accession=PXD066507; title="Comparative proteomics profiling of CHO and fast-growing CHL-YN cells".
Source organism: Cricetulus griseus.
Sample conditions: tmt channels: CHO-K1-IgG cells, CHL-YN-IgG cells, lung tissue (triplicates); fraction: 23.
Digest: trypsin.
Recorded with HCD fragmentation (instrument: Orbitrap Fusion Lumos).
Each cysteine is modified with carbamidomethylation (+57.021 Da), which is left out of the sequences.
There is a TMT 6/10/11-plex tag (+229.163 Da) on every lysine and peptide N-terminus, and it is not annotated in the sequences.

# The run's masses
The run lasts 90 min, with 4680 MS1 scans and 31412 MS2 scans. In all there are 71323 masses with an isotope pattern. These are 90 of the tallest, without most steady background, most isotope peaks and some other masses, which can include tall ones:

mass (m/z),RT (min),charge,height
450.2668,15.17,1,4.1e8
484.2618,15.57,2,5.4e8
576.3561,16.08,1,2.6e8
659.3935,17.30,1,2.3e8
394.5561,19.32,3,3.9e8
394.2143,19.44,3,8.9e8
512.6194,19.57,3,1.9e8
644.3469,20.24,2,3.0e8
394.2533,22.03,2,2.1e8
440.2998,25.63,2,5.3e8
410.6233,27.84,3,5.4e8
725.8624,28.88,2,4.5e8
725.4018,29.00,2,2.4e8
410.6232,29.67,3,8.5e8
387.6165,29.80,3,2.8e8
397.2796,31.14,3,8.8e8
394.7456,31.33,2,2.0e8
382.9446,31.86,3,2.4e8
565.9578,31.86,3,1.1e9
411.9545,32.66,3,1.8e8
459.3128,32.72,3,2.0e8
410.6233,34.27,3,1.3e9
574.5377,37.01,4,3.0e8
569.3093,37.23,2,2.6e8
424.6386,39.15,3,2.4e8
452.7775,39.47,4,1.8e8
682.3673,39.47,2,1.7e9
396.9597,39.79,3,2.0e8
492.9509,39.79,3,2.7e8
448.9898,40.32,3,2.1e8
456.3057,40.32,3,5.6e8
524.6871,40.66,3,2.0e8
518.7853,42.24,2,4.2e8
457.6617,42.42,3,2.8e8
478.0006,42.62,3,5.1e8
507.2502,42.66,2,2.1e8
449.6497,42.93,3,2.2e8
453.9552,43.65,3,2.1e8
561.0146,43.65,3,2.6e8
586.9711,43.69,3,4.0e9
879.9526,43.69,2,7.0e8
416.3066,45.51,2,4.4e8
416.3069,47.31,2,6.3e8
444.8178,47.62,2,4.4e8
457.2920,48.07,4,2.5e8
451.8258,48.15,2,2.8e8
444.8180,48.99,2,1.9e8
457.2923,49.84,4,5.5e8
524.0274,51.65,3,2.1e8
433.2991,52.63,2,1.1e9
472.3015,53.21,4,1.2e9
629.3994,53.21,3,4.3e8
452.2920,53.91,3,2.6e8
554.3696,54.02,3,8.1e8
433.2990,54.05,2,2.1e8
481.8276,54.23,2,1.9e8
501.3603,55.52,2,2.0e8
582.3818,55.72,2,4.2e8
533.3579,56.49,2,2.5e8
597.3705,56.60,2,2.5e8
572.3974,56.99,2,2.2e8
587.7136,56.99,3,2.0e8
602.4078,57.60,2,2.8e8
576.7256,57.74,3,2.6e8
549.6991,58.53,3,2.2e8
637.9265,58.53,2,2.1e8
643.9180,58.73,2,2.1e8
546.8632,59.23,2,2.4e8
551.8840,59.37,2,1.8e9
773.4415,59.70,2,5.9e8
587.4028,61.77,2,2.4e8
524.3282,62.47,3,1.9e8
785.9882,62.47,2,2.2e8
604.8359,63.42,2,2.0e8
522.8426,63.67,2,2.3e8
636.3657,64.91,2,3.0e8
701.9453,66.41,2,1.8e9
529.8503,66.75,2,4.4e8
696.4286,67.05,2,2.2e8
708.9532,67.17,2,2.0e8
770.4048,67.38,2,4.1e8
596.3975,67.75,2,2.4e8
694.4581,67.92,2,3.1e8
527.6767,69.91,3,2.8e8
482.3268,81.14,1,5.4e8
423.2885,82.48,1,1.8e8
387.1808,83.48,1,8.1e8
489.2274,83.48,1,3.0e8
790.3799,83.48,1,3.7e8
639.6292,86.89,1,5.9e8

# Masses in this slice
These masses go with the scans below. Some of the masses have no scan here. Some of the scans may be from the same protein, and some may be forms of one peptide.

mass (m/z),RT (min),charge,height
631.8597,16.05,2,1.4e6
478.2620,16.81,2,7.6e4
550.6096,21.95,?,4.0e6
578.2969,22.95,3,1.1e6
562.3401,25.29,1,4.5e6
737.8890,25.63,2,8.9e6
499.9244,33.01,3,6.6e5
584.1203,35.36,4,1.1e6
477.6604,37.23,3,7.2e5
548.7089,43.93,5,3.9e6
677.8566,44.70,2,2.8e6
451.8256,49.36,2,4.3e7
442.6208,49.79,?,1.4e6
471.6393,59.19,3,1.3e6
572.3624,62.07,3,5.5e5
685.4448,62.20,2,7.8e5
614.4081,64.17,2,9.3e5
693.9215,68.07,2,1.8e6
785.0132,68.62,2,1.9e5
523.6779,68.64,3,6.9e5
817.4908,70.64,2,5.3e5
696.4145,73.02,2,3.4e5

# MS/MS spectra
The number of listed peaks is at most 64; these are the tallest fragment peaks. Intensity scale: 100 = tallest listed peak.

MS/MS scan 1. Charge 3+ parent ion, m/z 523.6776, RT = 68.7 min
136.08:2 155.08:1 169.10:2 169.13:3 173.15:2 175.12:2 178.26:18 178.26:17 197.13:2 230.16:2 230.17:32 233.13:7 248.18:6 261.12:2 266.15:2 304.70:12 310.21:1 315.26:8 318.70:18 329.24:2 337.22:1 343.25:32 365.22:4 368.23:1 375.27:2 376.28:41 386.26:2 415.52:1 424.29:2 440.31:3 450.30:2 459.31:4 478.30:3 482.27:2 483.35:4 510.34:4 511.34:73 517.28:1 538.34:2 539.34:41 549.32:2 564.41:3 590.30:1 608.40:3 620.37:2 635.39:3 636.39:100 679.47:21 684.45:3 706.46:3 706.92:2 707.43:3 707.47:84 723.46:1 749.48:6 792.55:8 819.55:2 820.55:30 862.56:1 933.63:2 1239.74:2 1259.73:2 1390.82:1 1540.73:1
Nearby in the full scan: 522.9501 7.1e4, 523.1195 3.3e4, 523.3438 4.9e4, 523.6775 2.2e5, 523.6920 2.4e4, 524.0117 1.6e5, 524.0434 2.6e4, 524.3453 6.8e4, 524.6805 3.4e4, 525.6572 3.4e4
Candidate: LPAPVLLPYK
Certainty: 99%
Protein: MMS19 nucleotide excision repair protein (Mms19, A0A8C2MUL4)
Interpreted peaks: 376.28 y1; 539.34 y2; 636.39 y3; 318.70 y3++; 749.48 y4; 862.56 y5; 343.25 b1; 440.31 b2; 511.34 b3; 608.40 b4; 707.47 b5; 820.55 b6; 933.63 b7; 315.26 a1; 483.35 a3; 679.47 a5; 792.55 a6; 169.10 internal PA; 169.13 internal PV-CO; 197.13 internal PV; 233.13 internal PY-CO; 261.12 internal PY; 266.15 internal PAP; 310.21 internal PVL; 365.22 internal PAPV; 478.30 internal PAPVL; 136.08 imm Y; 230.17 tag ion

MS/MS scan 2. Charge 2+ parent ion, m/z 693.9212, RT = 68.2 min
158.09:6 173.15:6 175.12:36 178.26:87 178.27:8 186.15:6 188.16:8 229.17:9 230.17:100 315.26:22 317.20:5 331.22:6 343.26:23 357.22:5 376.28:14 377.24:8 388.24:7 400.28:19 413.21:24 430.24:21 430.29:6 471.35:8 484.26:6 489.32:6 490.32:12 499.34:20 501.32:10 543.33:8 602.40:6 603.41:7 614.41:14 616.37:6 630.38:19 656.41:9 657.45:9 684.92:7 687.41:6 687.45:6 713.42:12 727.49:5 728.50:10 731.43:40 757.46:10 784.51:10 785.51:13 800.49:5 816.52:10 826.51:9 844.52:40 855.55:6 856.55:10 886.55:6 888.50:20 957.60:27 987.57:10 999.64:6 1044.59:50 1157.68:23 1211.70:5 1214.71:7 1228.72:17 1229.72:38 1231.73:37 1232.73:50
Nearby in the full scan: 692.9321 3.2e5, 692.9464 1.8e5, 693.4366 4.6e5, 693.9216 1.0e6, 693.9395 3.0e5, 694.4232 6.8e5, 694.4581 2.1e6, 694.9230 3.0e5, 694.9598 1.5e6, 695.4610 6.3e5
Candidate: LGVMTLLPASR
Certainty: 99%
Protein: Liprin-alpha-1 isoform X1 (Ppfia1, A0A9J7JI98)
Interpreted peaks: 175.12 y1; 430.24 y4; 543.33 y5; 656.41 y6; 757.46 y7; 888.50 y8; 987.57 y9; 1044.59 y10; 343.26 b1; 400.28 b2; 499.34 b3; 630.38 b4; 731.43 b5; 844.52 b6; 957.60 b7; 158.09 y1-NH3; 413.21 y4-NH3; 713.42 b5-H2O; 826.51 b6-H2O; 315.26 a1; 471.35 a3; 816.52 a6; 684.92 prec-H2O++; 230.17 tag ion

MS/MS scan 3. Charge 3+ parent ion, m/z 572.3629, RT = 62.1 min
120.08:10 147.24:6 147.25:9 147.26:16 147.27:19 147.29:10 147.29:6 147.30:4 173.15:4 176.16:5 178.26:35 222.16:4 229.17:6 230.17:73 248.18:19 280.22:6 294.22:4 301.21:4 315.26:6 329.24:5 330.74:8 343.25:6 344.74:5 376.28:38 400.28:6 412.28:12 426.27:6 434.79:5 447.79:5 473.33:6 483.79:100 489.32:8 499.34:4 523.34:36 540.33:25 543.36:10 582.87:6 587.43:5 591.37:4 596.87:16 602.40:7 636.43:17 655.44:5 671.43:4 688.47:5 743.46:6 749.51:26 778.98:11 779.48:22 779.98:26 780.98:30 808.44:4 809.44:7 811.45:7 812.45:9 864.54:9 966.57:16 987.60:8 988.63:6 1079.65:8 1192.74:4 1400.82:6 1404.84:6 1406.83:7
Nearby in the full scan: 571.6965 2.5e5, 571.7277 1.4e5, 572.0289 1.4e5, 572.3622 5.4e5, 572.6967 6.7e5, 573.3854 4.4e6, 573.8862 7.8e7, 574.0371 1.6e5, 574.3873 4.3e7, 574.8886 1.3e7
Candidate: KTYDLLFK
Certainty: 99%
Protein: small monomeric GTPase (Rab10, A0A8C2MKJ3)
Interpreted peaks: 376.28 y1; 523.34 y2; 636.43 y3; 749.51 y4; 864.54 y5; 587.43 b1; 294.22 b1++; 688.47 b2; 344.74 b2++; 426.27 b3++; 966.57 b4; 483.79 b4++; 1079.65 b5; 540.33 b5++; 1192.74 b6; 596.87 b6++; 120.08 imm F; 230.17 tag ion

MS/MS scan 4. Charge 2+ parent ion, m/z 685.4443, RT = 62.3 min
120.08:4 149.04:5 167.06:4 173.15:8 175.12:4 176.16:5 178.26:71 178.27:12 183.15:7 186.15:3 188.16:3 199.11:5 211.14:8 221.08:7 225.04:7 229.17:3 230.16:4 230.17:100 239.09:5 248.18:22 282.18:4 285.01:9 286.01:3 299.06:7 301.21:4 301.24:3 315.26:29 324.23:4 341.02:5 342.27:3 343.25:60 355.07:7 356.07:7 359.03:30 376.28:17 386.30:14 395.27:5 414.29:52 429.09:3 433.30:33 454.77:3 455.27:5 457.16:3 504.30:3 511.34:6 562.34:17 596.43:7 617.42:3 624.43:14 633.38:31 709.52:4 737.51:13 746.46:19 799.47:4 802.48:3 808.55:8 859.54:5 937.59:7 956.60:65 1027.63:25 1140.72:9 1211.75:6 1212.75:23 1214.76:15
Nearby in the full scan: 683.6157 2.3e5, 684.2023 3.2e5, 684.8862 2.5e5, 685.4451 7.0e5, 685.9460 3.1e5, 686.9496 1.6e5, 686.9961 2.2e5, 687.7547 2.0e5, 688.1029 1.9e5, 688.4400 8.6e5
Candidate: LAPLLAEGK
Certainty: 99%
Protein: Band 4.1-like protein 2 (Epb41l2, A0A061IIW3)
Interpreted peaks: 376.28 y1; 433.30 y2; 562.34 y3; 633.38 y4; 746.46 y5; 859.54 y6; 956.60 y7; 1027.63 y8; 343.25 b1; 414.29 b2; 511.34 b3; 624.43 b4; 737.51 b5; 808.55 b6; 937.59 b7; 315.26 a1; 386.30 a2; 596.43 a4; 709.52 a5; 183.15 internal PL-CO; 211.14 internal PL; 282.18 internal APL; 324.23 internal PLL; 395.27 internal APLL; 230.17 tag ion

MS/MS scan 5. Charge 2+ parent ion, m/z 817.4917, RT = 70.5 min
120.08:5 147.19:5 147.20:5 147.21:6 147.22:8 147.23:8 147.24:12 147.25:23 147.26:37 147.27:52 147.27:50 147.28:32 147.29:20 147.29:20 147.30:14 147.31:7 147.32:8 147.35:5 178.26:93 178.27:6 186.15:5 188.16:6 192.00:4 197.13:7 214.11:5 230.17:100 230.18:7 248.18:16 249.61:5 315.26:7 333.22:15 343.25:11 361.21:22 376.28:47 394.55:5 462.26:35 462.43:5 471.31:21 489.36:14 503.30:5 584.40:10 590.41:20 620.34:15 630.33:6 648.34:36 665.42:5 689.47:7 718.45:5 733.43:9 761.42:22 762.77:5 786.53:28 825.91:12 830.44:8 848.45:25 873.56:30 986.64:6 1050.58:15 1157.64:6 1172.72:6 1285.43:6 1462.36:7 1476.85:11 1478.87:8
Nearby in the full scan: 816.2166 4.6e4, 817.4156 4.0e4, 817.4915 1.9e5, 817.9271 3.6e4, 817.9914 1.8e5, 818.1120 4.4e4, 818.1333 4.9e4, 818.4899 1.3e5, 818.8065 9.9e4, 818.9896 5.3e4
Candidate: MTWISPVTLK
Certainty: 99%
Protein: aldehyde oxidase (LOC113830655, A0A8C2QKQ6)
Interpreted peaks: 376.28 y1; 489.36 y2; 590.41 y3; 689.47 y4; 786.53 y5; 873.56 y6; 986.64 y7; 1172.72 y8; 361.21 b1; 462.26 b2; 648.34 b3; 761.42 b4; 848.45 b5; 630.33 b3-H2O; 830.44 b5-H2O; 333.22 a1; 620.34 a3; 733.43 a4; 230.17 tag ion

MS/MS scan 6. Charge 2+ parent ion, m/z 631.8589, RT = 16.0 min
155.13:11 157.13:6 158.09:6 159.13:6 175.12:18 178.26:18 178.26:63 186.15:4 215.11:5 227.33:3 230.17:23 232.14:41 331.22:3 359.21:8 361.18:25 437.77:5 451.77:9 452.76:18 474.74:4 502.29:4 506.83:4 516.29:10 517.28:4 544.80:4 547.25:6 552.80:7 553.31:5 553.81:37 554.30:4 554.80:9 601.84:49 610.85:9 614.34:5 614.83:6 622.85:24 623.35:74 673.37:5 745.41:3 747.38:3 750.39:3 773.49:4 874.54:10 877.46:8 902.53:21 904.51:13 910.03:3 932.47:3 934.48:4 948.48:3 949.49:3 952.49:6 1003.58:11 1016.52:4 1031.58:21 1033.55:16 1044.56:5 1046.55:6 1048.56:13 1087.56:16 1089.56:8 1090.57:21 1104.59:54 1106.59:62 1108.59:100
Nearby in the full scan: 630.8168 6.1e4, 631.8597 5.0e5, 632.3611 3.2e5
Candidate: EKGEEGR
Certainty: 80%
Protein: Nodal modulator 1 (LOC100752363, A0A3L7HFY2), if the peptide is right
Interpreted peaks: 175.12 y1; 232.14 y2; 361.18 y3; 547.25 y5; 904.51 y6; 452.76 y6++; 359.21 b1; 773.49 b3; 902.53 b4; 451.77 b4++; 1031.58 b5; 516.29 b5++; 544.80 b6++; 158.09 y1-NH3; 215.11 y2-NH3; 331.22 a1; 874.54 a4; 1003.58 a5; 622.85 prec-H2O++; 623.35 prec-NH3++; 673.37 internal KGEE; 230.17 tag ion

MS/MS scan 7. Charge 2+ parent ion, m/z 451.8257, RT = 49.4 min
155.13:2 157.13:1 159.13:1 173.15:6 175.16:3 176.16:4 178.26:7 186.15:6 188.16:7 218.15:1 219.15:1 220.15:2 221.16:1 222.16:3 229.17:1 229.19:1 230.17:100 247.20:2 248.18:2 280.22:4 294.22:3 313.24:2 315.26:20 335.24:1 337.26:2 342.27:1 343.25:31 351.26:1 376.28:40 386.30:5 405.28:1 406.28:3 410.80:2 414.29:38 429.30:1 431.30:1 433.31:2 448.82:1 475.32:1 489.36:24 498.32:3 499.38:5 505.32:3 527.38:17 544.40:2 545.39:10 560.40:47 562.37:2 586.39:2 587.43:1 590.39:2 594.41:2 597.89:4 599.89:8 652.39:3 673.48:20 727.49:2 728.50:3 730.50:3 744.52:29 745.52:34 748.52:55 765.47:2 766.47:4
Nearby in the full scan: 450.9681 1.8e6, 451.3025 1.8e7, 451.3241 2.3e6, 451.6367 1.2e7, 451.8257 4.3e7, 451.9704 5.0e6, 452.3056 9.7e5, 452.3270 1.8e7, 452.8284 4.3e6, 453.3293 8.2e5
Candidate: unidentified

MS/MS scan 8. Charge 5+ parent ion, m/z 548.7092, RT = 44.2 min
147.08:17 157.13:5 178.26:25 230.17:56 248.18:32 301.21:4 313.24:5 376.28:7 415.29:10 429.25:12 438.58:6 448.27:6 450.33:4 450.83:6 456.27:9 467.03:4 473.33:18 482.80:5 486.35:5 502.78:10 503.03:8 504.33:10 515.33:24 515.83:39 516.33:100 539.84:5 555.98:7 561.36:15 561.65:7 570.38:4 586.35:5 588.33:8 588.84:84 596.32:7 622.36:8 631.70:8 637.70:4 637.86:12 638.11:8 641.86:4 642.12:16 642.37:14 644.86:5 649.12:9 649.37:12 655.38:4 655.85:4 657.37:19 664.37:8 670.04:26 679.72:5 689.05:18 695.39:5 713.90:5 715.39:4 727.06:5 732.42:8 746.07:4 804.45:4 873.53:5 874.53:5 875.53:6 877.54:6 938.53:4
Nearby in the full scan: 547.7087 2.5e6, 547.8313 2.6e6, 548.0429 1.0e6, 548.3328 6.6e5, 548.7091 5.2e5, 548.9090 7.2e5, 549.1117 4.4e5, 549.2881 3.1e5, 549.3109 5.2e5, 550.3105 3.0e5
Candidate: unassigned

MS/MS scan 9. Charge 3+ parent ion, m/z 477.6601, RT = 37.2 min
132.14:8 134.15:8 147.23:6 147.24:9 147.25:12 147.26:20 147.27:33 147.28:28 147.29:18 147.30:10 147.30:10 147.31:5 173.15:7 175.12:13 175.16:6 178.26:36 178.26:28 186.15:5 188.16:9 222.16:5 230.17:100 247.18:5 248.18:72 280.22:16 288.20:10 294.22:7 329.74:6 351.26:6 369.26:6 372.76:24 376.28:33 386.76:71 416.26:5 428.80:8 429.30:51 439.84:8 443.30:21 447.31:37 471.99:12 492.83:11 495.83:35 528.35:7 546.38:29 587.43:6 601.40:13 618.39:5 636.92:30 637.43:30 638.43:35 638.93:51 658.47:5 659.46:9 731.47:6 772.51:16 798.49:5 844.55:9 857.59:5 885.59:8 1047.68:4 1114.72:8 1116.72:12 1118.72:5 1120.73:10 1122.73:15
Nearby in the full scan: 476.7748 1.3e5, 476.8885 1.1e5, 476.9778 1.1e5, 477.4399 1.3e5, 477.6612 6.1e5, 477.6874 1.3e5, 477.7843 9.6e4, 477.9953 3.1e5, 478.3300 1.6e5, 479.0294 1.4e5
Candidate: KANIVAK
Certainty: 99%
Protein: Meiotic nuclear division protein 1 homolog (Mnd1, A0A8C2N339)
Interpreted peaks: 376.28 y1; 447.31 y2; 546.38 y3; 659.46 y4; 844.55 y6; 587.43 b1; 294.22 b1++; 658.47 b2; 329.74 b2++; 772.51 b3; 386.76 b3++; 885.59 b4; 443.30 b4++; 492.83 b5++; 528.35 b6++; 429.30 y2-H2O; 857.59 a4; 471.99 prec-NH3+++; 230.17 tag ion

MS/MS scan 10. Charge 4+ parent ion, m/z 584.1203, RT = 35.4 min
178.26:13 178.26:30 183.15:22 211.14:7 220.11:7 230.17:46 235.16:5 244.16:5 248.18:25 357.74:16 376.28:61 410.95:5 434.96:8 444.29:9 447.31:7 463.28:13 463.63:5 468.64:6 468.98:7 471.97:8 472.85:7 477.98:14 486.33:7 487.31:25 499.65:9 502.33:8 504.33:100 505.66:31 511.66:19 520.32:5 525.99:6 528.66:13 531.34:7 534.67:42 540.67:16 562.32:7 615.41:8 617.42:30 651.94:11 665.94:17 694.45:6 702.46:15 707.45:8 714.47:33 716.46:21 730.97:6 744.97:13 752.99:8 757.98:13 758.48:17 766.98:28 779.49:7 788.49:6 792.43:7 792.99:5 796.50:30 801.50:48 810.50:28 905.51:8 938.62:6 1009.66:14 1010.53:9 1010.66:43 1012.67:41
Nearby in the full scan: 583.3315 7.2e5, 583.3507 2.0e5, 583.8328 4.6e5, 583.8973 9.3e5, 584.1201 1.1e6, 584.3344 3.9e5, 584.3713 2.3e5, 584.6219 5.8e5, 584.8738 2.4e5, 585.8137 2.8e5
Candidate: KKPSTTTTSPIQK
Certainty: 99%
Protein: Mediator of DNA damage checkpoint protein 1 (H671_1g3329, A0A061ILQ8)
Interpreted peaks: 376.28 y1; 504.33 y2; 617.42 y3; 714.47 y4; 357.74 y4++; 801.50 y5; 472.85 b2++; 615.41 b5++; 665.94 b6++; 444.29 b6+++; 716.46 b7++; 477.98 b7+++; 766.98 b8++; 511.66 b8+++; 810.50 b9++; 540.67 b9+++; 486.33 y2-H2O; 487.31 y2-NH3; 244.16 y2-NH3++; 707.45 b7-H2O++; 757.98 b8-H2O++; 183.15 internal PI-CO; 211.14 internal PI; 230.17 tag ion; 758.48 b8-H2O++ M+1

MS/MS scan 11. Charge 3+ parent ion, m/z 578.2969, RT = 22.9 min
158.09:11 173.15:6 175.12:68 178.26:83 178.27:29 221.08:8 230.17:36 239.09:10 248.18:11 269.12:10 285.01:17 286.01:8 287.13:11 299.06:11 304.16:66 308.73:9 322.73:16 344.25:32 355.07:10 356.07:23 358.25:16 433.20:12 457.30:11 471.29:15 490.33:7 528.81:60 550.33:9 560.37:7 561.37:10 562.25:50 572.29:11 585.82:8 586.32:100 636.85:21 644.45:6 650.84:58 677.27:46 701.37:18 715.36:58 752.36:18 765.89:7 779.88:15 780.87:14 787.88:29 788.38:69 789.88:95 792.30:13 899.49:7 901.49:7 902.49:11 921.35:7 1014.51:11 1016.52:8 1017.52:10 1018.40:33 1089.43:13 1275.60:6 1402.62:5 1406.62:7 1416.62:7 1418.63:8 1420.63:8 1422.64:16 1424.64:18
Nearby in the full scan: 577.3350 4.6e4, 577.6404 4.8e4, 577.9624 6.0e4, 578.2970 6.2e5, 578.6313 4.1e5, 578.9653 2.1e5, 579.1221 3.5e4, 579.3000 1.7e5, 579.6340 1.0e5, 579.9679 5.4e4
Candidate: GKAPEDDEEER
Certainty: 99%
Protein: Mitochondrial inner membrane m-AAA protease component paraplegin (Spg7, G3GRR9)
Interpreted peaks: 175.12 y1; 304.16 y2; 433.20 y3; 562.25 y4; 677.27 y5; 792.30 y6; 921.35 y7; 1018.40 y8; 1089.43 y9; 644.45 b2; 322.73 b2++; 358.25 b3++; 471.29 b5++; 528.81 b6++; 586.32 b7++; 650.84 b8++; 715.36 b9++; 779.88 b10++; 158.09 y1-NH3; 287.13 y2-NH3; 572.29 prec-H2O+++; 230.17 tag ion

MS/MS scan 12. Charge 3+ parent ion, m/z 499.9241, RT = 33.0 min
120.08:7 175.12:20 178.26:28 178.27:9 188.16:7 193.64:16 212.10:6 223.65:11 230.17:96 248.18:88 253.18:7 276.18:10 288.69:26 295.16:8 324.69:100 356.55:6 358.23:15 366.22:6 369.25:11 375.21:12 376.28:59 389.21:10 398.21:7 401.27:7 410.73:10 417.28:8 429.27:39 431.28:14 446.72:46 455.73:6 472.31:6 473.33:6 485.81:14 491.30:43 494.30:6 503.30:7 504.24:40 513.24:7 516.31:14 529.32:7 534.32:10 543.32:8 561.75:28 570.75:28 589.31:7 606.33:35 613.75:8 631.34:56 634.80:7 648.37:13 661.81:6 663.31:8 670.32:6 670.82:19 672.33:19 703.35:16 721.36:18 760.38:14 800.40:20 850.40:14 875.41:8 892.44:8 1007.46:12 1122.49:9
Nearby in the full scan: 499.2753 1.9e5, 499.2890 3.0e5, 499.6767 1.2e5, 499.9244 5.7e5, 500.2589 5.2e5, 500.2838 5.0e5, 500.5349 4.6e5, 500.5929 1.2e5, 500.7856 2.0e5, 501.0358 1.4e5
Candidate: RFDEDDDK
Certainty: 99%
Protein: Liprin-alpha-1 isoform X1 (Ppfia1, A0A9J7JI98)
Interpreted peaks: 376.28 y1; 491.30 y2; 606.33 y3; 721.36 y4; 850.40 y5; 193.64 b1++; 648.37 b3; 324.69 b3++; 389.21 b4++; 892.44 b5; 446.72 b5++; 1007.46 b6; 504.24 b6++; 1122.49 b7; 561.75 b7++; 589.31 y3-NH3; 703.35 y4-H2O; 516.31 b2-NH3; 631.34 b3-NH3; 760.38 b4-NH3; 875.41 b5-NH3; 120.08 imm F; 230.17 tag ion

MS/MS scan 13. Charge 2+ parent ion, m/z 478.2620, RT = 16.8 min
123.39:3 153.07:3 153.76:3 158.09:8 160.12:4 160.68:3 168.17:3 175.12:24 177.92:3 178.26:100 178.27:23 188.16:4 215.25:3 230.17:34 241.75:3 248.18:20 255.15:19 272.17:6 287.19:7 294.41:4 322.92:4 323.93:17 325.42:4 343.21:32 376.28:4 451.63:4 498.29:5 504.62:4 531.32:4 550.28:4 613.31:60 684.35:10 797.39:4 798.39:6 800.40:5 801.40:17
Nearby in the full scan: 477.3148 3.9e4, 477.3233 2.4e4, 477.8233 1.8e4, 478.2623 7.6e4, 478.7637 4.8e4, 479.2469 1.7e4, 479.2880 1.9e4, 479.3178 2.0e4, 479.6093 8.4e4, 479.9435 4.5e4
Candidate: GPGGDAPR
Certainty: 75%
Protein: Helicase SRCAP-like protein (H671_3g9736, A0A061IF06), if the peptide is right
Interpreted peaks: 175.12 y1; 272.17 y2; 343.21 y3; 287.19 b1; 498.29 b4; 613.31 b5; 684.35 b6; 158.09 y1-NH3; 255.15 y2-NH3; 230.17 tag ion

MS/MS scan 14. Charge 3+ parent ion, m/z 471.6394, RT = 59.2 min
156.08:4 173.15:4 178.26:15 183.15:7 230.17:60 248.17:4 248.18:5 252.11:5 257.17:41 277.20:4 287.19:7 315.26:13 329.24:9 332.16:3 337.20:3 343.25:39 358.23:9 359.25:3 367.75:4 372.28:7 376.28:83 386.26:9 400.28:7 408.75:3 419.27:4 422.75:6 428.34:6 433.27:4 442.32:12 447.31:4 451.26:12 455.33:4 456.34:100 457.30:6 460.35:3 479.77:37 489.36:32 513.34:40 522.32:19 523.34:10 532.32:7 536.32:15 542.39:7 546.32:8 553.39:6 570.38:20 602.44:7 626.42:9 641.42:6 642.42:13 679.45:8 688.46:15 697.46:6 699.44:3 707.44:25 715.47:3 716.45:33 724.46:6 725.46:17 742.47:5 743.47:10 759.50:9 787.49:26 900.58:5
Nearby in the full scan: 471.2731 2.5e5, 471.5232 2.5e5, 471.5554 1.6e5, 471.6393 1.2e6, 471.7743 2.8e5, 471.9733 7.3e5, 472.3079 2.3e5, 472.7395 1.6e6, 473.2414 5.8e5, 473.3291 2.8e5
Candidate: LLPYALHK
Certainty: 99%
Protein: Muskelin isoform X4 (Mkln1, A0A9J7J8R3)
Interpreted peaks: 376.28 y1; 513.34 y2; 257.17 y2++; 626.42 y3; 697.46 y4; 343.25 b1; 456.34 b2; 553.39 b3; 716.45 b4; 787.49 b5; 900.58 b6; 359.25 y1-NH3; 679.45 y4-H2O; 315.26 a1; 428.34 a2; 688.46 a4; 759.50 a5; 332.16 internal PYA; 230.17 tag ion

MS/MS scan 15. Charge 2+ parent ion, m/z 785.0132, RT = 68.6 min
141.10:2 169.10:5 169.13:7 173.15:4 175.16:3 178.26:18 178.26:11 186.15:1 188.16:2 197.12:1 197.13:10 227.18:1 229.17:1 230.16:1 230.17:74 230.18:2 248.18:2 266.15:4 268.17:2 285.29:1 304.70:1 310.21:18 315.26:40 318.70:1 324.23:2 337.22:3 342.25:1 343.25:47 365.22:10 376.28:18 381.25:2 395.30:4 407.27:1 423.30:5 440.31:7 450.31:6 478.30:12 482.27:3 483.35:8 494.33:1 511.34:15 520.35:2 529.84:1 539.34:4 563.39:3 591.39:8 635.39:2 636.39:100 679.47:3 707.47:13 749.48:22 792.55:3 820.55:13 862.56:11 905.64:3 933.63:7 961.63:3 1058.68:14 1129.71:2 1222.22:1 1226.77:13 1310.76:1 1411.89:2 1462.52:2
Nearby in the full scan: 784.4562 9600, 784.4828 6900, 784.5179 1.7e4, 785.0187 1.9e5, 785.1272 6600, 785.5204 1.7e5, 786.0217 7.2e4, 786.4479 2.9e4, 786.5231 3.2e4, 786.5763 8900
The same neutral mass as scan 1, at another charge and at about the same time. Shared peaks include that scan's b5, b6, b7, y1, y2, y3, y4 and y5.
Candidate: LPAPVLLPYK
Certainty: 99%
Protein: MMS19 nucleotide excision repair protein (Mms19, A0A8C2MUL4)
Interpreted peaks: 376.28 y1; 539.34 y2; 636.39 y3; 749.48 y4; 862.56 y5; 961.63 y6; 1058.68 y7; 529.84 y7++; 1129.71 y8; 1226.77 y9; 343.25 b1; 440.31 b2; 511.34 b3; 707.47 b5; 820.55 b6; 933.63 b7; 315.26 a1; 483.35 a3; 679.47 a5; 792.55 a6; 905.64 a7; 141.10 internal PA-CO; 169.10 internal PA; 169.13 internal PV-CO; 197.13 internal PV; 227.18 internal LL; 266.15 internal PAP; 268.17 internal APV; 310.21 internal PVL; 324.23 internal LLP; 365.22 internal PAPV; 381.25 internal APVL; 423.30 internal PVLL; 478.30 internal PAPVL; 520.35 internal PVLLP; 591.39 internal PAPVLL; 230.17 tag ion

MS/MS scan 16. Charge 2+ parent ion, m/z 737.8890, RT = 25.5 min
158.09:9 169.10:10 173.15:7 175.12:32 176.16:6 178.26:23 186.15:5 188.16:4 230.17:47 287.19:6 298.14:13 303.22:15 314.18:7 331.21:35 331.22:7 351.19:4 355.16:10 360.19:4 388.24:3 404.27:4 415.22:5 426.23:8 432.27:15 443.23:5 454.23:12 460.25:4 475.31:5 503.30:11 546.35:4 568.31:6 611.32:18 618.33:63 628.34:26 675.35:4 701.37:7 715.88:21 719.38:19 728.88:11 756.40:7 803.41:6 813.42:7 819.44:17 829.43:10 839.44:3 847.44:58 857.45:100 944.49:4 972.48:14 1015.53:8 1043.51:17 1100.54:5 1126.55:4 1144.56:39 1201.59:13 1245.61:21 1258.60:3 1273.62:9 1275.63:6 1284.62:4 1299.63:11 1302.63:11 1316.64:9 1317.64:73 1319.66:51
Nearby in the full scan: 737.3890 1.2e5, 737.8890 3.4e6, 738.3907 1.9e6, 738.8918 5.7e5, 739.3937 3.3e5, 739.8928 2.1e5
Candidate: TTADTQPAEGVR
Certainty: 99%
Protein: Band 4.1-like protein 2 (Epb41l2, A0A061IIW3)
Interpreted peaks: 175.12 y1; 331.21 y3; 460.25 y4; 628.34 y6; 756.40 y7; 857.45 y8; 972.48 y9; 1043.51 y10; 331.22 b1; 432.27 b2; 503.30 b3; 618.33 b4; 719.38 b5; 847.44 b6; 944.49 b7; 1015.53 b8; 1144.56 b9; 1201.59 b10; 158.09 y1-NH3; 314.18 y3-NH3; 443.23 y4-NH3; 611.32 y6-NH3; 839.44 y8-H2O; 701.37 b5-H2O; 829.43 b6-H2O; 1126.55 b9-H2O; 303.22 a1; 404.27 a2; 475.31 a3; 819.44 a6; 728.88 prec-H2O++; 169.10 internal PA; 298.14 internal PAE; 355.16 internal PAEG; 454.23 internal PAEGV; 230.17 tag ion

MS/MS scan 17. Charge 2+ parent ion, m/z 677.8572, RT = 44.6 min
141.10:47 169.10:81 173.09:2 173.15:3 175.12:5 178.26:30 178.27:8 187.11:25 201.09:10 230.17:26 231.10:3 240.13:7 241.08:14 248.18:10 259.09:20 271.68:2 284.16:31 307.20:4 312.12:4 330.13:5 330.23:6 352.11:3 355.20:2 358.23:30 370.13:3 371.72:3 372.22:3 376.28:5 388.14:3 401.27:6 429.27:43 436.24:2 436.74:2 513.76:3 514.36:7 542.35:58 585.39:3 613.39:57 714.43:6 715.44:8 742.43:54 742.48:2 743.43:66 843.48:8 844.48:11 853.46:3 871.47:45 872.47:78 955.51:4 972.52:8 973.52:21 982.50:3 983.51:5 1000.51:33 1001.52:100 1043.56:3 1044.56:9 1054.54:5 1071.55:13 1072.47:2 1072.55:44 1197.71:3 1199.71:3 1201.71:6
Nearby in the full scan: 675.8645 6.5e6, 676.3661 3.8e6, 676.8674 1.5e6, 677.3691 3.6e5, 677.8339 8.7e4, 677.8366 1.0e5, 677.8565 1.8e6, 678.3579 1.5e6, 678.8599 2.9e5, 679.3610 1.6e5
Candidate: QALAEEEAPAP
Certainty: 99%
Protein: Mitochondrial inner membrane m-AAA protease component paraplegin (Spg7, G3GRR9)
Interpreted peaks: 187.11 y2; 284.16 y3; 355.20 y4; 358.23 b1; 429.27 b2; 542.35 b3; 613.39 b4; 742.43 b5; 871.47 b6; 1000.51 b7; 1071.55 b8; 169.10 y2-H2O; 853.46 b6-H2O; 982.50 b7-H2O; 330.23 a1; 401.27 a2; 514.36 a3; 585.39 a4; 714.43 a5; 843.48 a6; 972.52 a7; 1043.56 a8; 240.13 internal APA; 312.12 internal AEE-H2O; 330.13 internal AEE; 370.13 internal EEE-H2O; 388.14 internal EEE; 230.17 tag ion

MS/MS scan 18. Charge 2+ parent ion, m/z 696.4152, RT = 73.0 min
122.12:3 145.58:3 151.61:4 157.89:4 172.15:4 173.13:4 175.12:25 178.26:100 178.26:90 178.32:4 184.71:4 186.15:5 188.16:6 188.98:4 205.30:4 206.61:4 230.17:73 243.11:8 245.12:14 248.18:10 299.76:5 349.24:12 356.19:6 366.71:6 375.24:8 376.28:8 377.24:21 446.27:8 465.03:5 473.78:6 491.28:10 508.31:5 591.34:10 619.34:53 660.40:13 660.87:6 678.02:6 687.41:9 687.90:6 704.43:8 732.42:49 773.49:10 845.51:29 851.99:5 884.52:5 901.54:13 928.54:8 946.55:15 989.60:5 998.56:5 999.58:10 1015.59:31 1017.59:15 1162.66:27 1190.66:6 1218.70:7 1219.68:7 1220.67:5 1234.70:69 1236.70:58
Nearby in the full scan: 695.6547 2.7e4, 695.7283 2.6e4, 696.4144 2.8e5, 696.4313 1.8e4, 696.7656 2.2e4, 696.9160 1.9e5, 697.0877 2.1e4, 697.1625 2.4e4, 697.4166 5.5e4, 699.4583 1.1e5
Candidate: FNQILTALSR
Certainty: 99%
Protein: Breast cancer anti-estrogen resistance protein 3 homolog isoform X5 (LOC100758812, A0A9J7J6G6)
Interpreted peaks: 175.12 y1; 375.24 y3; 446.27 y4; 660.40 y6; 773.49 y7; 901.54 y8; 1015.59 y9; 377.24 b1; 491.28 b2; 619.34 b3; 732.42 b4; 845.51 b5; 946.55 b6; 1017.59 b7; 245.12 y2-NH3; 884.52 y8-NH3; 998.56 y9-NH3; 928.54 b6-H2O; 999.58 b7-H2O; 349.24 a1; 591.34 a3; 704.43 a4; 989.60 a7; 687.41 prec-H2O++; 687.90 prec-NH3++; 356.19 internal NQI; 230.17 tag ion

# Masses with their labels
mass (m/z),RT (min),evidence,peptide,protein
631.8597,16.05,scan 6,EKGEEGR (uncertain),"Nodal modulator 1 (A0A3L7HFY2), if the peptide is right"
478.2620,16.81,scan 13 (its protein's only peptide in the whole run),GPGGDAPR (uncertain),"Helicase SRCAP-like protein (A0A061IF06), if the peptide is right (rests on one peptide)"
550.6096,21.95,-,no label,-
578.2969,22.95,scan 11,GKAPEDDEEER,Spg7
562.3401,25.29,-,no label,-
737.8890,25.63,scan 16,TTADTQPAEGVR,Epb41l2
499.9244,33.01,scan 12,RFDEDDDK,Ppfia1
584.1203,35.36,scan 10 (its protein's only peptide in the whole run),KKPSTTTTSPIQK,Mediator of DNA damage checkpoint protein 1 (A0A061ILQ8) (rests on one peptide)
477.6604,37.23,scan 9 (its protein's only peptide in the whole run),KANIVAK,Mnd1 (rests on one peptide)
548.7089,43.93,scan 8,no label,-
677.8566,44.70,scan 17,QALAEEEAPAP,Spg7
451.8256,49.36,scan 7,no label,-
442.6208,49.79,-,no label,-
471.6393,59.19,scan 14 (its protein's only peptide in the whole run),LLPYALHK,Mkln1 (rests on one peptide)
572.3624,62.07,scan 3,KTYDLLFK,Rab10
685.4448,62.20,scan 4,LAPLLAEGK,Epb41l2
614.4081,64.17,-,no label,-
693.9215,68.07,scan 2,LGVMTLLPASR,Ppfia1
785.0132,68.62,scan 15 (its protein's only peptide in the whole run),LPAPVLLPYK,Mms19 (rests on one peptide)
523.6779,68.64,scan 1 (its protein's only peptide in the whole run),LPAPVLLPYK,Mms19 (rests on one peptide)
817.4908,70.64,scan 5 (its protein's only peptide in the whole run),MTWISPVTLK,aldehyde oxidase (A0A8C2QKQ6) (rests on one peptide)
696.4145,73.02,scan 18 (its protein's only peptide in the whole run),FNQILTALSR,Breast cancer anti-estrogen resistance protein 3 homolog isoform X5 (A0A9J7J6G6) (rests on one peptide)

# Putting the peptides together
- Scans 2 and 12: 2 peptides of Liprin-alpha-1 isoform X1 (Ppfia1, A0A9J7JI98). These scans cover residues 715-725 and 1145-1152 of its 1222 residues.
- Scans 4 and 16: 2 peptides of Band 4.1-like protein 2 (Epb41l2, A0A061IIW3). These scans cover residues 153-164 and 597-605 of its 1050 residues.
- Scans 11 and 17: 2 peptides of Mitochondrial inner membrane m-AAA protease component paraplegin (Spg7, G3GRR9). These scans cover residues 118-128 and 771-781 of its 781 residues.